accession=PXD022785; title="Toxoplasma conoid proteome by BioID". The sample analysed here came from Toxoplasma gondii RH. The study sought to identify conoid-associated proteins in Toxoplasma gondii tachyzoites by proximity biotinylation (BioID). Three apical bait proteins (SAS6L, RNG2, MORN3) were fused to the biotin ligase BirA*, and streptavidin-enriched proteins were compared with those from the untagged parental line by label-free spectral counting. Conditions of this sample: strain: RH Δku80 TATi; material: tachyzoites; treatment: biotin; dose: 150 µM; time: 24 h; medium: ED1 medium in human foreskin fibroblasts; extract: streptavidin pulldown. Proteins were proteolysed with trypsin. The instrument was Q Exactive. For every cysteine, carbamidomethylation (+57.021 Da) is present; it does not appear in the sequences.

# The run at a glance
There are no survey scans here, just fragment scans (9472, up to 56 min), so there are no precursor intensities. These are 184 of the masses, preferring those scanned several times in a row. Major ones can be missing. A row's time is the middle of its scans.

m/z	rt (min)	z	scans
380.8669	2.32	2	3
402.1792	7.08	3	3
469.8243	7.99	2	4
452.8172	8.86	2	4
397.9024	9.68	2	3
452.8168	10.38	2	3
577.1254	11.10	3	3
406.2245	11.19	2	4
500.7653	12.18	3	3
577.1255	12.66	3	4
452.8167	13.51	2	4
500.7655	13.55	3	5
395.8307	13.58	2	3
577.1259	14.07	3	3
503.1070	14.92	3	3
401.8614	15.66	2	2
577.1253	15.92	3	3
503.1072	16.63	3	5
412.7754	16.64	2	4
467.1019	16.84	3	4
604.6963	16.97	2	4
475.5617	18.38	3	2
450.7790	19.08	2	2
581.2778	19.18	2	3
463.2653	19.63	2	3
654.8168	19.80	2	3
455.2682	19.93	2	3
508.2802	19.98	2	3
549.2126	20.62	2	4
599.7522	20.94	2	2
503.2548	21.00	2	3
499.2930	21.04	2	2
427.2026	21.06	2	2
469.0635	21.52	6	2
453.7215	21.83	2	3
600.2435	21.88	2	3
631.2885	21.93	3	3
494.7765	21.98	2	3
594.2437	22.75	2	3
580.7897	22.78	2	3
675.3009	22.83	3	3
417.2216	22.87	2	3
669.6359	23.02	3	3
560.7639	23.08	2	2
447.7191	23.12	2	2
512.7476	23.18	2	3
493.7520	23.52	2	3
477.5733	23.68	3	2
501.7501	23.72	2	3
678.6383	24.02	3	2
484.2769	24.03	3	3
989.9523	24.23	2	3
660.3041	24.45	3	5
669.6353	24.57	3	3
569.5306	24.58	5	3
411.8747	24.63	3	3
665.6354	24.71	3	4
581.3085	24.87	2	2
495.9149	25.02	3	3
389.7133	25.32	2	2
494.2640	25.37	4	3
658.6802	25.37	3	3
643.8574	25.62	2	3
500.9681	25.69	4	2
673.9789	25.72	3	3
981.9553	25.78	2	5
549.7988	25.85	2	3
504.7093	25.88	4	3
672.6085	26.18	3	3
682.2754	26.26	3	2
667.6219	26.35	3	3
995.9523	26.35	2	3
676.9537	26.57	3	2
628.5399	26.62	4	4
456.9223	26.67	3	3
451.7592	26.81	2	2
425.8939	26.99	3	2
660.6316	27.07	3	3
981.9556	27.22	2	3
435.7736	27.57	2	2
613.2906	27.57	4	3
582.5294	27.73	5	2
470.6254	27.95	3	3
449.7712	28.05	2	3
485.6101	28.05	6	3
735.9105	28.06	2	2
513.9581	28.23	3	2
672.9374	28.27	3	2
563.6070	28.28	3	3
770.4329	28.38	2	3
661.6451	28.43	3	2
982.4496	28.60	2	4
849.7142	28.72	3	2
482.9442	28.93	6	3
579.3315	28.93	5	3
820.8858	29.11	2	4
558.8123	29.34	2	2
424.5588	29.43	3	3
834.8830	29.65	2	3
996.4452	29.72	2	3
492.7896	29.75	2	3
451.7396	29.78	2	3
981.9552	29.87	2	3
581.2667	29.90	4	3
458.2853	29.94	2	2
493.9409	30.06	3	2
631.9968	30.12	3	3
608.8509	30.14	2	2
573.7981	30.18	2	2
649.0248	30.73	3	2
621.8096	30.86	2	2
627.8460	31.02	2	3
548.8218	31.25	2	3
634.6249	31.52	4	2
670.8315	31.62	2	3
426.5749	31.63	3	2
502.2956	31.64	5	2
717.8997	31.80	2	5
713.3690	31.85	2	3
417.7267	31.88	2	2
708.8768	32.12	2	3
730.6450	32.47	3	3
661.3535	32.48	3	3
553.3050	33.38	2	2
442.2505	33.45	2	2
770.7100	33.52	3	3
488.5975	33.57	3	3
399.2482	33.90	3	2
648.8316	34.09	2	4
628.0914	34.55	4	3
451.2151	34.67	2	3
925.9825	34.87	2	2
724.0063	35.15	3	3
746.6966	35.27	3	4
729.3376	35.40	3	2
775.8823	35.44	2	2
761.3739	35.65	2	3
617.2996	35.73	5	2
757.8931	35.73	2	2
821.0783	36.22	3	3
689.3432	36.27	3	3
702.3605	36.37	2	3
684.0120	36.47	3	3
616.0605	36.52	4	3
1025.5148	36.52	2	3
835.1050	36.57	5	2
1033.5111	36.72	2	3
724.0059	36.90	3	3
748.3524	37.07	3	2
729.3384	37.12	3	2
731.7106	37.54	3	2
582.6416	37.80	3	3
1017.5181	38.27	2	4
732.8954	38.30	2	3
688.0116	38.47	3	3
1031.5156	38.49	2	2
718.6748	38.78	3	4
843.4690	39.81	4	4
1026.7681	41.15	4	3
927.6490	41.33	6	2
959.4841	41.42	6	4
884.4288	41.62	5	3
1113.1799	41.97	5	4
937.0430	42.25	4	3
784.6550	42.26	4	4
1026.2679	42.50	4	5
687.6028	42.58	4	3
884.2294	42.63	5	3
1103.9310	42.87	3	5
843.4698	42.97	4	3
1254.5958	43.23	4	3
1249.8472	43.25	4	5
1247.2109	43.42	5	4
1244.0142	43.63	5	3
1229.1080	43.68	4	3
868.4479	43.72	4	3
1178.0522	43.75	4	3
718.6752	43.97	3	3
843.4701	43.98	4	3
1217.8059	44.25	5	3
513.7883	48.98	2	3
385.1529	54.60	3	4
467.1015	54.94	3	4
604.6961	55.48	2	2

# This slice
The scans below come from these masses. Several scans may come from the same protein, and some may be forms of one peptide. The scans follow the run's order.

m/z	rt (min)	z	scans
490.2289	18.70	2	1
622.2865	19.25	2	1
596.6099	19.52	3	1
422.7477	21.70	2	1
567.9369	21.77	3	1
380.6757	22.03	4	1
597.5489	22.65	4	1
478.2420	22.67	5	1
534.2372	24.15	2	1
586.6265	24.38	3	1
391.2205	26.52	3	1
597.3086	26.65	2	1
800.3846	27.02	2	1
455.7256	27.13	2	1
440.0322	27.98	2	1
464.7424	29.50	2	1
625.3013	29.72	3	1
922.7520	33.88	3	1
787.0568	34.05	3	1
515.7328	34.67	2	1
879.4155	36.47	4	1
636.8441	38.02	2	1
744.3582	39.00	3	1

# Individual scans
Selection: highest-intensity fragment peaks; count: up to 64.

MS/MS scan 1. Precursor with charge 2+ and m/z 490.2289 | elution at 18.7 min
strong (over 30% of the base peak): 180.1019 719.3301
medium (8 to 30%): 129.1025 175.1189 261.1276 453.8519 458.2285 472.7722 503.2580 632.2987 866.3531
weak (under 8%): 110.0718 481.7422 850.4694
Potential peptides:
1) LM(ox)SEAQER - near certain, 99%
What each peak is:
175.1189: y1
261.1276: b2
458.2285: parent-CH4SO(2+)
503.2580: y4
632.2987: y5
719.3301: y6

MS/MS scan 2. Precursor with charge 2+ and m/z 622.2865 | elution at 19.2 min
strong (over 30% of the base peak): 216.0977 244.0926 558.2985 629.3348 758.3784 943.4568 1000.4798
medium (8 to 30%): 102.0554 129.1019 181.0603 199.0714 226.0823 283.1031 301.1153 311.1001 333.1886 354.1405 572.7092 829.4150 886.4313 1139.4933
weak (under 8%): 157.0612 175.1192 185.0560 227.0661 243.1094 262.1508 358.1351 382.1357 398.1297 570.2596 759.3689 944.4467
Potential peptides:
1) NEGGGAEAPQASR - near certain, 99%
What each peak is:
102.0554: imm E
175.1192: y1
216.0977: a2
226.0823: b2-H2O
227.0661: b2-NH3
243.1094: GGGA internal
244.0926: b2
262.1508: y2
283.1031: b3-H2O
301.1153: b3
333.1886: y3
358.1351: b4
398.1297: b5-NH3
558.2985: y5
629.3348: y6
758.3784: y7
829.4150: y8
886.4313: y9
943.4568: y10
1000.4798: y11

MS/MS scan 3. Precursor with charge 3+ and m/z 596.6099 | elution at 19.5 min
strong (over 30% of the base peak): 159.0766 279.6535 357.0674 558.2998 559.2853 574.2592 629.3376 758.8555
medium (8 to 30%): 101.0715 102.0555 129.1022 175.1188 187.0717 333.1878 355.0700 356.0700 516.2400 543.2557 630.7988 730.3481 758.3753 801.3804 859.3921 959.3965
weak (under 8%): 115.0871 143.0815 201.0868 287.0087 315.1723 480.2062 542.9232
Compared with scan 2, the neutral mass is about 544.25 Da heavier. Recurring here: scan 2's y1, y3, y5, y6 and y7.
Potential peptides:
1) DAETKNEGGGAEAPQASR - very likely, 90%
What each peak is:
101.0715: imm Q
102.0555: imm E
159.0766: a2
175.1188: y1
187.0717: b2
201.0868: AE internal
279.6535: y5(2+)
315.1723: y6(2+)
333.1878: y3
480.2062: b10(2+)
558.2998: y5
629.3376: y6
758.3753: y7
801.3804: y16(2+)

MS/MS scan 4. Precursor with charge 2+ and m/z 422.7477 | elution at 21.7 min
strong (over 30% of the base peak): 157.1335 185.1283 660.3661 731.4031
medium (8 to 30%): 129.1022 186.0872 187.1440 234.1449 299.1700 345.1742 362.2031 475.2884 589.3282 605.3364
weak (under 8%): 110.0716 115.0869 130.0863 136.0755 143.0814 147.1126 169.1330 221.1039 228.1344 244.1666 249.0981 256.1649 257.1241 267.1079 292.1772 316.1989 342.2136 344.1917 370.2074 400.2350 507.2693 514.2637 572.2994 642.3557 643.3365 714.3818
Potential peptides:
1) LAANLQSK - near certain, 99%
What each peak is:
115.0869: AA-CO internal
129.1022: y1-H2O
130.0863: y1-NH3
143.0814: AA internal
147.1126: y1
157.1335: a2
185.1283: b2
186.0872: AN internal
228.1344: NL internal
234.1449: y2
256.1649: b3
257.1241: AAN internal
299.1700: ANL internal
342.2136: a4
344.1917: y3-H2O
345.1742: y3-NH3
362.2031: y3
370.2074: b4
475.2884: y4
572.2994: y5-NH3
589.3282: y5
642.3557: y6-H2O
643.3365: y6-NH3
660.3661: y6
714.3818: y7-NH3
731.4031: y7

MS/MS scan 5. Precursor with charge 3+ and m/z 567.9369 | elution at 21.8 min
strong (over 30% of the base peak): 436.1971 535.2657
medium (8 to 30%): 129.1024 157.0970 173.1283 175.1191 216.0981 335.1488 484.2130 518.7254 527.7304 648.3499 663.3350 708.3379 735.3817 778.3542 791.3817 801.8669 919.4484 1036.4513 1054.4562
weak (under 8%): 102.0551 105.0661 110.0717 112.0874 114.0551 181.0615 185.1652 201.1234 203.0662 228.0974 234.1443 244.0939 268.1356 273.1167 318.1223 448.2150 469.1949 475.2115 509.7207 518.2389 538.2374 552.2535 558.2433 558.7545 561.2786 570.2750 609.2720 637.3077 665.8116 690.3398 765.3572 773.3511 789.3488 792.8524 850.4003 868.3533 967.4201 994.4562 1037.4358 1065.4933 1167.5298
Potential peptides:
1) VGSQHQAGSDSLVTCR - near certain, 99%
What each peak is:
110.0717: imm H
112.0874: imm R-NH3
129.1024: a2
157.0970: b2
173.1283: SL-CO internal
175.1191: y1
201.1234: SL internal
203.0662: SD internal
216.0981: SQ internal
268.1356: y4(2+)
273.1167: GSQ internal
318.1223: y2-NH3
335.1488: y2
436.1971: y3
475.2115: b10-H2O(2+)
484.2130: b10(2+)
518.2389: y4-NH3
518.7254: b11-H2O(2+)
527.7304: b11(2+)
535.2657: y4
637.3077: b6
648.3499: y5
665.8116: y12(2+)
690.3398: b7-H2O
708.3379: b7
735.3817: y6
765.3572: b8
773.3511: y14(2+)
792.8524: y15-H2O(2+)
801.8669: y15(2+)
850.4003: y7
967.4201: b10
994.4562: y9
1036.4513: b11-H2O
1037.4358: b11-NH3
1054.4562: b11
1065.4933: y10
1167.5298: b12

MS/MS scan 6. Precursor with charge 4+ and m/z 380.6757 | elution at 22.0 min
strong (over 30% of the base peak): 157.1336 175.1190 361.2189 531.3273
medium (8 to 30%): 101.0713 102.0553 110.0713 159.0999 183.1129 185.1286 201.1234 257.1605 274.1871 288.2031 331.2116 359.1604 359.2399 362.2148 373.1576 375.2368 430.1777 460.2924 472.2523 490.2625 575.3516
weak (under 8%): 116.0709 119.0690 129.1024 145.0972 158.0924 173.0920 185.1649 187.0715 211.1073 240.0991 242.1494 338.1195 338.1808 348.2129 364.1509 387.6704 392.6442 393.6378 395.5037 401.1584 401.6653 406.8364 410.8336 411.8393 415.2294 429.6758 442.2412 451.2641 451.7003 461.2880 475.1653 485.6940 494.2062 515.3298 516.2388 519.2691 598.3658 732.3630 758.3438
Potential peptides: none found

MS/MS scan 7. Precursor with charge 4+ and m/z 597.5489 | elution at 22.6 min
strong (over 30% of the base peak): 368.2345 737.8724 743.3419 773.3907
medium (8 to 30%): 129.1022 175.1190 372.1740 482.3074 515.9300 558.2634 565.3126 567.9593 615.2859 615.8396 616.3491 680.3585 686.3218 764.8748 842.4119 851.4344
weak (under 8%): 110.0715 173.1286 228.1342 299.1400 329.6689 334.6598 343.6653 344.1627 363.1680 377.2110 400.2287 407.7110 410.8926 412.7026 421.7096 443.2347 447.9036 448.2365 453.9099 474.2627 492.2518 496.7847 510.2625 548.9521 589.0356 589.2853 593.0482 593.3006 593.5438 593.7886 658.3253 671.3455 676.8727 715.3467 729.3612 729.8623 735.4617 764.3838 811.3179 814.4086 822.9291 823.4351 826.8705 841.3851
Potential peptides:
1) GRGTADGAGVADETHQEPRPPLR - near certain, 99%
What each peak is:
110.0715: imm H
175.1190: y1
228.1342: AGV internal
299.1400: b7-H2O(2+)
334.6598: b8-H2O(2+)
343.6653: b8(2+)
363.1680: b9-H2O(2+)
368.2345: y6(2+)
372.1740: b9(2+)
377.2110: y9(3+)
410.8926: y10(3+)
412.7026: b10-H2O(2+)
421.7096: b10(2+)
443.2347: b5
453.9099: y11(3+)
482.3074: y4
492.2518: y12(3+)
496.7847: y8(2+)
515.9300: y13(3+)
548.9521: y14(3+)
558.2634: b6
565.3126: y9(2+)
567.9593: y15(3+)
593.0482: parent-H2O(4+)
593.3006: parent-H2O(4+) iso1
615.2859: b7
615.8396: y10(2+)
658.3253: a8
680.3585: y11(2+)
686.3218: b8
715.3467: a9
729.3612: y12-NH3(2+)
729.8623: y12-NH3(2+) iso1
735.4617: y6
737.8724: y12(2+)
743.3419: b9
764.3838: y13-H2O(2+)
764.8748: y13-NH3(2+)
773.3907: y13(2+)
814.4086: y14-NH3(2+)
822.9291: y14(2+)
823.4351: y14(2+) iso1
826.8705: b17(2+)
842.4119: b10
851.4344: y15(2+)

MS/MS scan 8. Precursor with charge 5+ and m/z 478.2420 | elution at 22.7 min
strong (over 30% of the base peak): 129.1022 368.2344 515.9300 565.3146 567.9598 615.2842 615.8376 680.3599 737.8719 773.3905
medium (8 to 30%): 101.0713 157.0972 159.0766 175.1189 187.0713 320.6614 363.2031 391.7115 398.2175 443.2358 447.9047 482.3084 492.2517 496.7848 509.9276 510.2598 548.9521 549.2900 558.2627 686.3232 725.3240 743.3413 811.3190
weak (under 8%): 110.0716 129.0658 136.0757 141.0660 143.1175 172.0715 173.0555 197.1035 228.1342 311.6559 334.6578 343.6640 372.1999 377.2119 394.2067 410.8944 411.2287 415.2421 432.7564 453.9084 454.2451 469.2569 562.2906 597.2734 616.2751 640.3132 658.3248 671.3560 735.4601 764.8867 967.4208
The same neutral mass as scan 7, in a different charge state and at about the same time. Recurring here: scan 7's y11(2+), y11(3+), y12(2+), y12(3+), y13(2+), y13(3+), y14(3+) and y15(3+).
Potential peptides:
1) GRGTADGAGVADETHQEPRPPLR - near certain, 99%
What each peak is:
101.0713: imm Q
110.0716: imm H
129.0658: GA internal
129.1022: GV-CO internal
141.0660: GT-H2O internal
157.0972: GV internal
159.0766: GT internal
173.0555: DG internal
175.1189: y1
187.0713: AD internal
197.1035: b2-NH3
228.1342: AGV internal
334.6578: b8-H2O(2+)
343.6640: b8(2+)
368.2344: y6(2+)
372.1999: b4
377.2119: y9(3+)
410.8944: y10(3+)
411.2287: y10(3+) iso1
415.2421: a5
432.7564: y7(2+)
443.2358: b5
453.9084: y11(3+)
454.2451: y11(3+) iso1
482.3084: y4
492.2517: y12(3+)
496.7848: y8(2+)
515.9300: y13(3+)
548.9521: y14(3+)
549.2900: y14(3+) iso1
558.2627: b6
565.3146: y9(2+)
567.9598: y15(3+)
597.2734: b7-H2O
615.2842: b7
615.8376: y10(2+)
658.3248: a8
671.3560: y11-H2O(2+)
680.3599: y11(2+)
686.3232: b8
735.4601: y6
737.8719: y12(2+)
743.3413: b9
773.3905: y13(2+)

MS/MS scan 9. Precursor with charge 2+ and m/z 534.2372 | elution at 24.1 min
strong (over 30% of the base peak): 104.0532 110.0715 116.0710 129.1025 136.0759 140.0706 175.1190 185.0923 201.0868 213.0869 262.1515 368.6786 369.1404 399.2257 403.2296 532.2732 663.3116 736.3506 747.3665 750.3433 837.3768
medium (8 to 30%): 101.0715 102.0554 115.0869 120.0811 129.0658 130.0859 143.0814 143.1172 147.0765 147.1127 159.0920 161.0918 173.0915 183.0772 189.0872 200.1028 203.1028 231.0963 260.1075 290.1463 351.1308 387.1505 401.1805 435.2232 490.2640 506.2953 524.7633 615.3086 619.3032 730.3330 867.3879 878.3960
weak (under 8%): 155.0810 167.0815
Potential peptides:
1) ETSSMELDR - near certain, 99%
What each peak is:
102.0554: a1
104.0532: imm M
175.1190: y1
203.1028: a2
213.0869: b2-H2O
231.0963: b2
290.1463: y2
387.1505: b4-H2O
403.2296: y3
532.2732: y4
663.3116: y5
750.3433: y6
837.3768: y7

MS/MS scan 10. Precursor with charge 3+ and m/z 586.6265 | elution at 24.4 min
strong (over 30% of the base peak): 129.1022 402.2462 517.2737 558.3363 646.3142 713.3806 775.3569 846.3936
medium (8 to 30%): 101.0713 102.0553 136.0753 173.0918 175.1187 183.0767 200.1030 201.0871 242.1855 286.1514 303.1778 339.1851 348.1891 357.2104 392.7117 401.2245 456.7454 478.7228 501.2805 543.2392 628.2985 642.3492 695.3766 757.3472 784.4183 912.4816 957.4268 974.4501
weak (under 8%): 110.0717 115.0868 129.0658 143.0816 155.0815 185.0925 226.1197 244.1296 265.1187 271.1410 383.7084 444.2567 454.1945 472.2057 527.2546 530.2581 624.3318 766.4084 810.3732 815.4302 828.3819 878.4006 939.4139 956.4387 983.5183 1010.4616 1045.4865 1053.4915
Potential peptides:
1) LKDPSTAAQAEEDVQR - near certain, 99%
What each peak is:
101.0713: imm Q
102.0553: imm E
155.0815: TA-H2O internal
173.0918: TA internal
175.1187: y1
183.0767: AE-H2O internal
185.0925: PS internal
200.1030: AQ internal
201.0871: AE internal
242.1855: b2
271.1410: AAQ internal
286.1514: y2-NH3
303.1778: y2
348.1891: b7-H2O(2+)
357.2104: b3
383.7084: b8-H2O(2+)
392.7117: b8(2+)
402.2462: y3
456.7454: b9(2+)
472.2057: EDVQ internal
478.7228: y8-H2O(2+)
517.2737: y4
624.3318: b6-H2O
628.2985: y5-H2O
642.3492: b6
646.3142: y5
695.3766: b7-H2O
713.3806: b7
757.3472: y6-H2O
766.4084: b8-H2O
775.3569: y6
784.4183: b8
828.3819: y7-H2O
846.3936: y7
912.4816: b9
956.4387: y8-H2O
957.4268: y8-NH3
974.4501: y8
983.5183: b10
1045.4865: y9
Probable co-eluting peptide: AATGEEGEAQGSGLGPATR, charge 3, m/z 586.95; its peaks: b2 143.0816, b3 244.1296, y4 444.2567, y5 501.2805, y9 815.4302

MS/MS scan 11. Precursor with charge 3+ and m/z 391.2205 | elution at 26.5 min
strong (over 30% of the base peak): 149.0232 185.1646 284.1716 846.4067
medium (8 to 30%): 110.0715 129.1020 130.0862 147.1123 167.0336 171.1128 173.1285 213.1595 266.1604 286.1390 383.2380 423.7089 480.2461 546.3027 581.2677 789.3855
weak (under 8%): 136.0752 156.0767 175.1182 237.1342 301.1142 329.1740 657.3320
Potential peptides:
1) LVLGDQYVHK - near certain, 99%
What each peak is:
110.0715: imm H
129.1020: y1-H2O
130.0862: y1-NH3
136.0752: imm Y
147.1123: y1
171.1128: LG internal
185.1646: a2
213.1595: b2
237.1342: VH internal
266.1604: y2-H2O
284.1716: y2
286.1390: LGD internal
301.1142: GDQ internal
329.1740: y5-NH3(2+)
383.2380: y3
423.7089: y7(2+)
480.2461: y8(2+)
546.3027: y4
657.3320: y5-NH3
789.3855: y6
846.4067: y7

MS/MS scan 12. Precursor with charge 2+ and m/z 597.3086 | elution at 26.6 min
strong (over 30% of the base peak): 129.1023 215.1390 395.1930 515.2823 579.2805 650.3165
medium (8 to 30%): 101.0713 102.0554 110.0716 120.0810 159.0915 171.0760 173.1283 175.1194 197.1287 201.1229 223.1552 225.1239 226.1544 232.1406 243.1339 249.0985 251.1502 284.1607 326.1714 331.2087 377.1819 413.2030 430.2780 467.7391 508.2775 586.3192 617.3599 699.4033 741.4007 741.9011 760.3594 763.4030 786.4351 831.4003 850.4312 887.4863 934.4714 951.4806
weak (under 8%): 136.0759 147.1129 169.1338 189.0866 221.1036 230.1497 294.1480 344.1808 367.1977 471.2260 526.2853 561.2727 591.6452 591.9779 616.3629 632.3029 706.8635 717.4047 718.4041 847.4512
Potential peptides:
1) ELTSLAPSTM(ox)K - near certain, 99%
What each peak is:
102.0554: a1
129.1023: y1-H2O
147.1129: y1
171.0760: TS-H2O internal
173.1283: SL-CO internal
189.0866: TS internal
201.1229: SL internal
215.1390: a2
225.1239: b2-H2O
230.1497: y2-CH4SO
243.1339: b2
294.1480: y2
326.1714: b3-H2O
344.1808: b3
377.1819: y3-H2O
395.1930: y3
413.2030: b4-H2O
515.2823: y5-CH4SO
526.2853: b5-H2O
561.2727: y5-H2O
579.2805: y5
586.3192: y6-CH4SO
632.3029: y6-H2O
650.3165: y6
699.4033: y7-CH4SO
763.4030: y7
786.4351: y8-CH4SO
850.4312: y8
887.4863: y9-CH4SO
951.4806: y9

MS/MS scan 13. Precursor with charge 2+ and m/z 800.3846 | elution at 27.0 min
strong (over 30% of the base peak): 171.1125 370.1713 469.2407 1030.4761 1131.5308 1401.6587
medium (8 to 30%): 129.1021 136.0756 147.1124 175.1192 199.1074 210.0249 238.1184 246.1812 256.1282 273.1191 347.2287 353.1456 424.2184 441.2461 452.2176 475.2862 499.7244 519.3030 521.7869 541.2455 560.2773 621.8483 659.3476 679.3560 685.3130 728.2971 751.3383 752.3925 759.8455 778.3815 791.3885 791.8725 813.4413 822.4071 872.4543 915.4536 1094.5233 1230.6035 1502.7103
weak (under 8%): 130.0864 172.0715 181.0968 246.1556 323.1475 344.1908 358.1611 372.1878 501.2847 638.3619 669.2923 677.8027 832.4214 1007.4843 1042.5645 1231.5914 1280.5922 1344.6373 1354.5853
Potential peptides:
1) PTGNVTDYNYQTVK - near certain, 99%
What each peak is:
129.1021: y1-H2O
130.0864: y1-NH3
136.0756: imm Y
147.1124: y1
171.1125: a2
172.0715: GN internal
181.0968: b2-H2O
199.1074: b2
238.1184: b3-H2O
246.1812: y2
256.1282: b3
273.1191: TGN internal
347.2287: y3
353.1456: b4-NH3
370.1713: b4
372.1878: TGNV internal
441.2461: a5
452.2176: b5-NH3
469.2407: b5
475.2862: y4
685.3130: b7
752.3925: y6
791.8725: parent-NH3(2+)
915.4536: y7
1030.4761: y8
1131.5308: y9
1230.6035: y10
1344.6373: y11
1354.5853: b12
1401.6587: y12
1502.7103: y13

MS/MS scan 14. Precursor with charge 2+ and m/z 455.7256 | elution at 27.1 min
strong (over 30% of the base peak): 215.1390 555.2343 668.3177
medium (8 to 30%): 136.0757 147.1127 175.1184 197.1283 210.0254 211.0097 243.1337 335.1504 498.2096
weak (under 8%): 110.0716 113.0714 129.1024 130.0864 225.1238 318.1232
Potential peptides:
1) ELIGYCR - near certain, 99%
What each peak is:
136.0757: imm Y
175.1184: y1
215.1390: a2
225.1238: b2-H2O
243.1337: b2
318.1232: y2-NH3
335.1504: y2
498.2096: y3
555.2343: y4
668.3177: y5

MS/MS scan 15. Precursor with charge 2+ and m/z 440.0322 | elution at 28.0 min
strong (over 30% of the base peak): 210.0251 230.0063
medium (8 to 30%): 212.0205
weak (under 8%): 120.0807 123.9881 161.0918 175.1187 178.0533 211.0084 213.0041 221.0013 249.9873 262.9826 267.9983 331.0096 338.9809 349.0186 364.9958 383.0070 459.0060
Potential peptides: not identified

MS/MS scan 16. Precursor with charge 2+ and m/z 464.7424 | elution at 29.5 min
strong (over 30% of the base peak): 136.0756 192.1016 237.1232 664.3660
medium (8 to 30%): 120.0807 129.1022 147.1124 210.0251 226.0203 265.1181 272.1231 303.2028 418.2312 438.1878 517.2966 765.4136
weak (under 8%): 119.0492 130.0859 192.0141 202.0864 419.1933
Potential peptides:
1) YTFVDGVK - near certain, 99%
What each peak is:
120.0807: imm F
129.1022: y1-H2O
130.0859: y1-NH3
136.0756: imm Y
147.1124: y1
237.1232: a2
265.1181: b2
272.1231: VDG internal
303.2028: y3
418.2312: y4
419.1933: FVDG internal
517.2966: y5
664.3660: y6
765.4136: y7

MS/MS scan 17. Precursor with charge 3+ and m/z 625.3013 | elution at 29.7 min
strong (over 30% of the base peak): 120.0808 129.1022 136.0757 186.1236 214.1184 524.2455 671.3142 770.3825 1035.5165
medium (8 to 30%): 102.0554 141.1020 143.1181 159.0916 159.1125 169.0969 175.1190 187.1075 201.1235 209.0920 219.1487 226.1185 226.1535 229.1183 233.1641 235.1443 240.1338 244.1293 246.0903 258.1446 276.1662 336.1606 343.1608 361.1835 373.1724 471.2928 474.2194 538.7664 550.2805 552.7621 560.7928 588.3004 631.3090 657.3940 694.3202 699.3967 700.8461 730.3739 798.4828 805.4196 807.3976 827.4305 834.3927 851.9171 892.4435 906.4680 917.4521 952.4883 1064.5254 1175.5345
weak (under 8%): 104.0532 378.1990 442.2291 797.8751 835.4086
Potential peptides:
1) DKETPKEEFVFYADR - near certain, 99%
What each peak is:
102.0554: imm E
120.0808: imm F
136.0757: imm Y
175.1190: y1
226.1185: b2-H2O
244.1293: b2
336.1606: y5(2+)
361.1835: y3
373.1724: b3
474.2194: b4
524.2455: y4
552.7621: b9(2+)
631.3090: PKEEF internal
671.3142: y5
700.8461: y11(2+)
730.3739: PKEEFV internal
770.3825: y6
917.4521: y7
1175.5345: y9

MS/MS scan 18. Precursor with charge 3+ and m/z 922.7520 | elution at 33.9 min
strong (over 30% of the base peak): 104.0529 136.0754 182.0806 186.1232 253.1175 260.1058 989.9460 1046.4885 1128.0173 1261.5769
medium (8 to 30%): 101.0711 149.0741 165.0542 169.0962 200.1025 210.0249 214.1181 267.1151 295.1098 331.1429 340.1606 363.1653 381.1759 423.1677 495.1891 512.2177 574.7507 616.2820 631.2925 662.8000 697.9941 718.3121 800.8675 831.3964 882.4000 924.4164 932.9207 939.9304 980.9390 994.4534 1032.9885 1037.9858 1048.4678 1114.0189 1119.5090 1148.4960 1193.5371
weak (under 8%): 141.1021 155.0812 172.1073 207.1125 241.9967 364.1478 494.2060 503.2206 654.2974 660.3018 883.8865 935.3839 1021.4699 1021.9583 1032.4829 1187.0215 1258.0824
Potential peptides: unidentified

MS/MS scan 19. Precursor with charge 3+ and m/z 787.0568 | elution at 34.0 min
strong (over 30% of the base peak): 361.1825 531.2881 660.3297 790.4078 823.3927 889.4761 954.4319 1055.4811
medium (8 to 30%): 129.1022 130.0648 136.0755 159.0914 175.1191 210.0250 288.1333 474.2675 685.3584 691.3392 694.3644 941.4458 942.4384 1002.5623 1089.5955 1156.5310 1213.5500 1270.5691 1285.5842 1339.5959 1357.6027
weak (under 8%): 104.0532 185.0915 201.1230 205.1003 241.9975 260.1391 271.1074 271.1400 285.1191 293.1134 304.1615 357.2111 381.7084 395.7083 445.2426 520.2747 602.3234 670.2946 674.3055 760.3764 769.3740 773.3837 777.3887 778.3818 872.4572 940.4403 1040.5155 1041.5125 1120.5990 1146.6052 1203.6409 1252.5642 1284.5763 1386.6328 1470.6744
Potential peptides:
1) KDLYGNVVLSGGTTMYEGIGER - near certain, 99%
What each peak is:
104.0532: imm M
136.0755: imm Y
175.1191: y1
201.1230: LS internal
271.1400: GNV internal
293.1134: YE internal
304.1615: y2
357.2111: b3
361.1825: y3
395.7083: b7(2+)
445.2426: b8(2+)
474.2675: y4
520.2747: b4
531.2881: y5
602.3234: b12(2+)
660.3297: y6
670.2946: y13-H2O(2+)
674.3055: b6-NH3
691.3392: b6
694.3644: b14-H2O(2+)
760.3764: b15-NH3(2+)
773.3837: b7-NH3
790.4078: b7
823.3927: y7
872.4572: b8-NH3
889.4761: b8
954.4319: y8
1002.5623: b9
1055.4811: y9
1089.5955: b10
1146.6052: b11
1156.5310: y10
1203.6409: b12
1213.5500: y11
1252.5642: y12-H2O
1270.5691: y12
1339.5959: y13-H2O
1357.6027: y13
1470.6744: y14

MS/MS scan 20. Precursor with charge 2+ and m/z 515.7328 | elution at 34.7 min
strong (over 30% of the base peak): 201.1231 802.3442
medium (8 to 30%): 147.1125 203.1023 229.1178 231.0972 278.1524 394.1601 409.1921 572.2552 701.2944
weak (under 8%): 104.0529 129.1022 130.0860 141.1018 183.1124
Potential peptides:
1) DLTEYMMK - near certain, 99%
What each peak is:
104.0529: imm M
129.1022: y1-H2O
130.0860: y1-NH3
147.1125: y1
201.1231: a2
203.1023: TE-CO internal
229.1178: b2
231.0972: TE internal
278.1524: y2
394.1601: TEY internal
409.1921: y3
572.2552: y4
701.2944: y5
802.3442: y6

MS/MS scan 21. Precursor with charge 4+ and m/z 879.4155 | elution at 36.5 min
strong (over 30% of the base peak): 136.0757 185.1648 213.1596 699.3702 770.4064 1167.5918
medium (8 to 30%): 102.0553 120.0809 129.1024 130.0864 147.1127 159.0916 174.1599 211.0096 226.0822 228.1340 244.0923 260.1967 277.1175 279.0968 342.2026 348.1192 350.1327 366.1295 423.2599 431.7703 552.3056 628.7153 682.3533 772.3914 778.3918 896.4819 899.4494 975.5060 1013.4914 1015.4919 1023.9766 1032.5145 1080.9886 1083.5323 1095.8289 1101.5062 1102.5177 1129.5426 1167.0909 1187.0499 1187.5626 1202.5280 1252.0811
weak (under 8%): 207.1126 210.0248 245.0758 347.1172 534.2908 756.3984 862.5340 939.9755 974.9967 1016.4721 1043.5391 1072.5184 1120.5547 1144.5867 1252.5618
Potential peptides:
1) LVEYGVVSEKDRDQLFYTDDENEAFEYLK - very likely, 90%
What each peak is:
102.0553: imm E
120.0809: imm F
129.1024: y1-H2O
130.0864: y1-NH3
136.0757: imm Y
147.1127: y1
185.1648: a2
213.1596: b2
244.0923: DQ internal
245.0758: DE internal
260.1967: y2
277.1175: FE internal
342.2026: b3
350.1327: EYG internal
423.2599: y3
534.2908: y4-H2O
552.3056: y4
699.3702: y5
770.4064: y6
899.4494: y7
939.9755: b16(2+)
1013.4914: y8
1101.5062: y27(3+)
1120.5547: b19-H2O(2+)
1129.5426: b19(2+)

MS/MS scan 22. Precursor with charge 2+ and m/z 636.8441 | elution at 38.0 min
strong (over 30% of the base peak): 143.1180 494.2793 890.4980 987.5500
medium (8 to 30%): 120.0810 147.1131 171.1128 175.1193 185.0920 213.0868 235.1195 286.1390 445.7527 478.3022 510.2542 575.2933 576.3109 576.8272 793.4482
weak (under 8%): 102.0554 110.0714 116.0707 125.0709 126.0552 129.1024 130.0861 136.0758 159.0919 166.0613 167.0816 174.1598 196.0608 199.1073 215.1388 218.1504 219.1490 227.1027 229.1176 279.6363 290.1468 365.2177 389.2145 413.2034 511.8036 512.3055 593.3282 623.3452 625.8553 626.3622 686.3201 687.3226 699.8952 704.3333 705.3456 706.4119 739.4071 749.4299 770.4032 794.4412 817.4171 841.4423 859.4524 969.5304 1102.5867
Potential peptides:
1) GIDPPSLDLFAK - near certain, 99%
What each peak is:
120.0810: imm F
129.1024: y1-H2O
130.0861: y1-NH3
143.1180: a2
147.1131: y1
167.0816: PS-H2O internal
171.1128: b2
185.0920: PS internal
213.0868: DP internal
218.1504: y2
229.1176: ID internal
286.1390: b3
365.2177: y3
413.2034: PSLD internal
445.7527: y8(2+)
478.3022: y4
494.2793: y9(2+)
510.2542: PPSLD internal
593.3282: y5
706.4119: y6
793.4482: y7
890.4980: y8
969.5304: y9-H2O
987.5500: y9
1102.5867: y10

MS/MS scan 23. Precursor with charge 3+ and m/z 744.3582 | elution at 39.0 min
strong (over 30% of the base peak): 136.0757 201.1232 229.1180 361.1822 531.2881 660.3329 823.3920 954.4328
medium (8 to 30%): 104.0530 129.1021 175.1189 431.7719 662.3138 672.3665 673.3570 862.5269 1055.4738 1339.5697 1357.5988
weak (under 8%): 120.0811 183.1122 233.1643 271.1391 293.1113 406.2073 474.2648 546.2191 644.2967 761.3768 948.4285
Against scan 19, the neutral mass is about 128.10 Da lighter. Recurring here: scan 19's y3, y4, y5, y6, y7, y8, y9 and y13. Shifted by that mass: that scan's b3 to 229.1180 (b2 here), b7 to 662.3138 (b6 here), b8 to 761.3768 (b7 here).
Potential peptides:
1) DLYGNVVLSGGTTMYEGIGER - near certain, 99%
What each peak is:
104.0530: imm M
136.0757: imm Y
175.1189: y1
201.1232: a2
229.1180: b2
271.1391: GNV internal
293.1113: YE internal
361.1822: y3
474.2648: y4
531.2881: y5
546.2191: b5-NH3
644.2967: b6-H2O
660.3329: y6
662.3138: b6
761.3768: b7
823.3920: y7
954.4328: y8
1055.4738: y9
1357.5988: y13

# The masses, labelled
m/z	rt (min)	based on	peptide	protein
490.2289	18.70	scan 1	LM(ox)SEAQER	Lysine decarboxylase family protein (A0A7J6JZT0)
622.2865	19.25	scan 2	NEGGGAEAPQASR	Putative activating signal cointegrator 1 complex subunit 3 family 1 ASCC3L1 (A0A125YK31)
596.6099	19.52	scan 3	DAETKNEGGGAEAPQASR	Putative activating signal cointegrator 1 complex subunit 3 family 1 ASCC3L1 (A0A125YK31)
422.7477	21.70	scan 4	LAANLQSK	ROP5
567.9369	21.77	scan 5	VGSQHQAGSDSLVTCR	poly(A)-specific ribonuclease (A0A7J6K446)
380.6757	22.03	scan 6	unlabelled	-
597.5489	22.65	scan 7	GRGTADGAGVADETHQEPRPPLR	a variant or close relative of ROP5
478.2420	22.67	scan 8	GRGTADGAGVADETHQEPRPPLR	a variant or close relative of ROP5
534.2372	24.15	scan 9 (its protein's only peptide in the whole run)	ETSSMELDR	Elongation of fatty acids protein (B9Q055) (rests on one peptide)
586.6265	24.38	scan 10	LKDPSTAAQAEEDVQR	Lysine decarboxylase family protein (A0A7J6JZT0)
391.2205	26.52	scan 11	LVLGDQYVHK	Lysine decarboxylase family protein (A0A7J6JZT0)
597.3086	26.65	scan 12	ELTSLAPSTM(ox)K	ACT1
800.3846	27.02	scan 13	PTGNVTDYNYQTVK	poly(A)-specific ribonuclease (A0A7J6K446)
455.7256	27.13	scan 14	ELIGYCR	ROP5
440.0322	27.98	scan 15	unlabelled	-
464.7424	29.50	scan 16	YTFVDGVK	Putative TCP-1 chaperonin (B9PVE9)
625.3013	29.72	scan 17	DKETPKEEFVFYADR	uprt
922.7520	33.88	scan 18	unlabelled	-
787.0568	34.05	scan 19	KDLYGNVVLSGGTTMYEGIGER	ACT1
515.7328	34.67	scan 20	DLTEYMMK	ACT1
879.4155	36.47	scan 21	LVEYGVVSEKDRDQLFYTDDENEAFEYLK	Lysine decarboxylase family protein (A0A7J6JZT0)
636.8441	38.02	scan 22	GIDPPSLDLFAK	Putative TCP-1 chaperonin (B9PVE9)
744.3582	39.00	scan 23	DLYGNVVLSGGTTMYEGIGER	ACT1

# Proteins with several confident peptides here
- Scans 1, 10, 11 and 21: 4 peptides of Lysine decarboxylase family protein (TGRH88_041240, A0A7J6JZT0). These scans cover residues 110-133, 318-346 and 354-363 of its 397 residues.
- Scans 2 and 3: 2 peptides of Putative activating signal cointegrator 1 complex subunit 3 family 1 ASCC3L1 (BN1205_063760, A0A125YK31). These scans cover residues 434-451 of its 2207 residues.
- Scans 4, 7, 8 and 14: 3 peptides of Polymorphic pseudokinase ROP5 (ROP5, F2YGR7) or of its close relatives.
- Scans 5 and 13: 2 peptides of poly(A)-specific ribonuclease (TGRH88_070110, A0A7J6K446). These scans cover residues 49-62 and 221-236 of its 617 residues.
- Scans 12, 19, 20 and 23: 4 peptides of Actin (ACT1, P53476). These scans cover residues 185-192, 292-313 and 317-327 of its 376 residues.
- Scans 16 and 22: 2 peptides of Putative TCP-1 chaperonin (BN1205_009820, B9PVE9). These scans cover residues 300-311 and 364-371 of its 537 residues.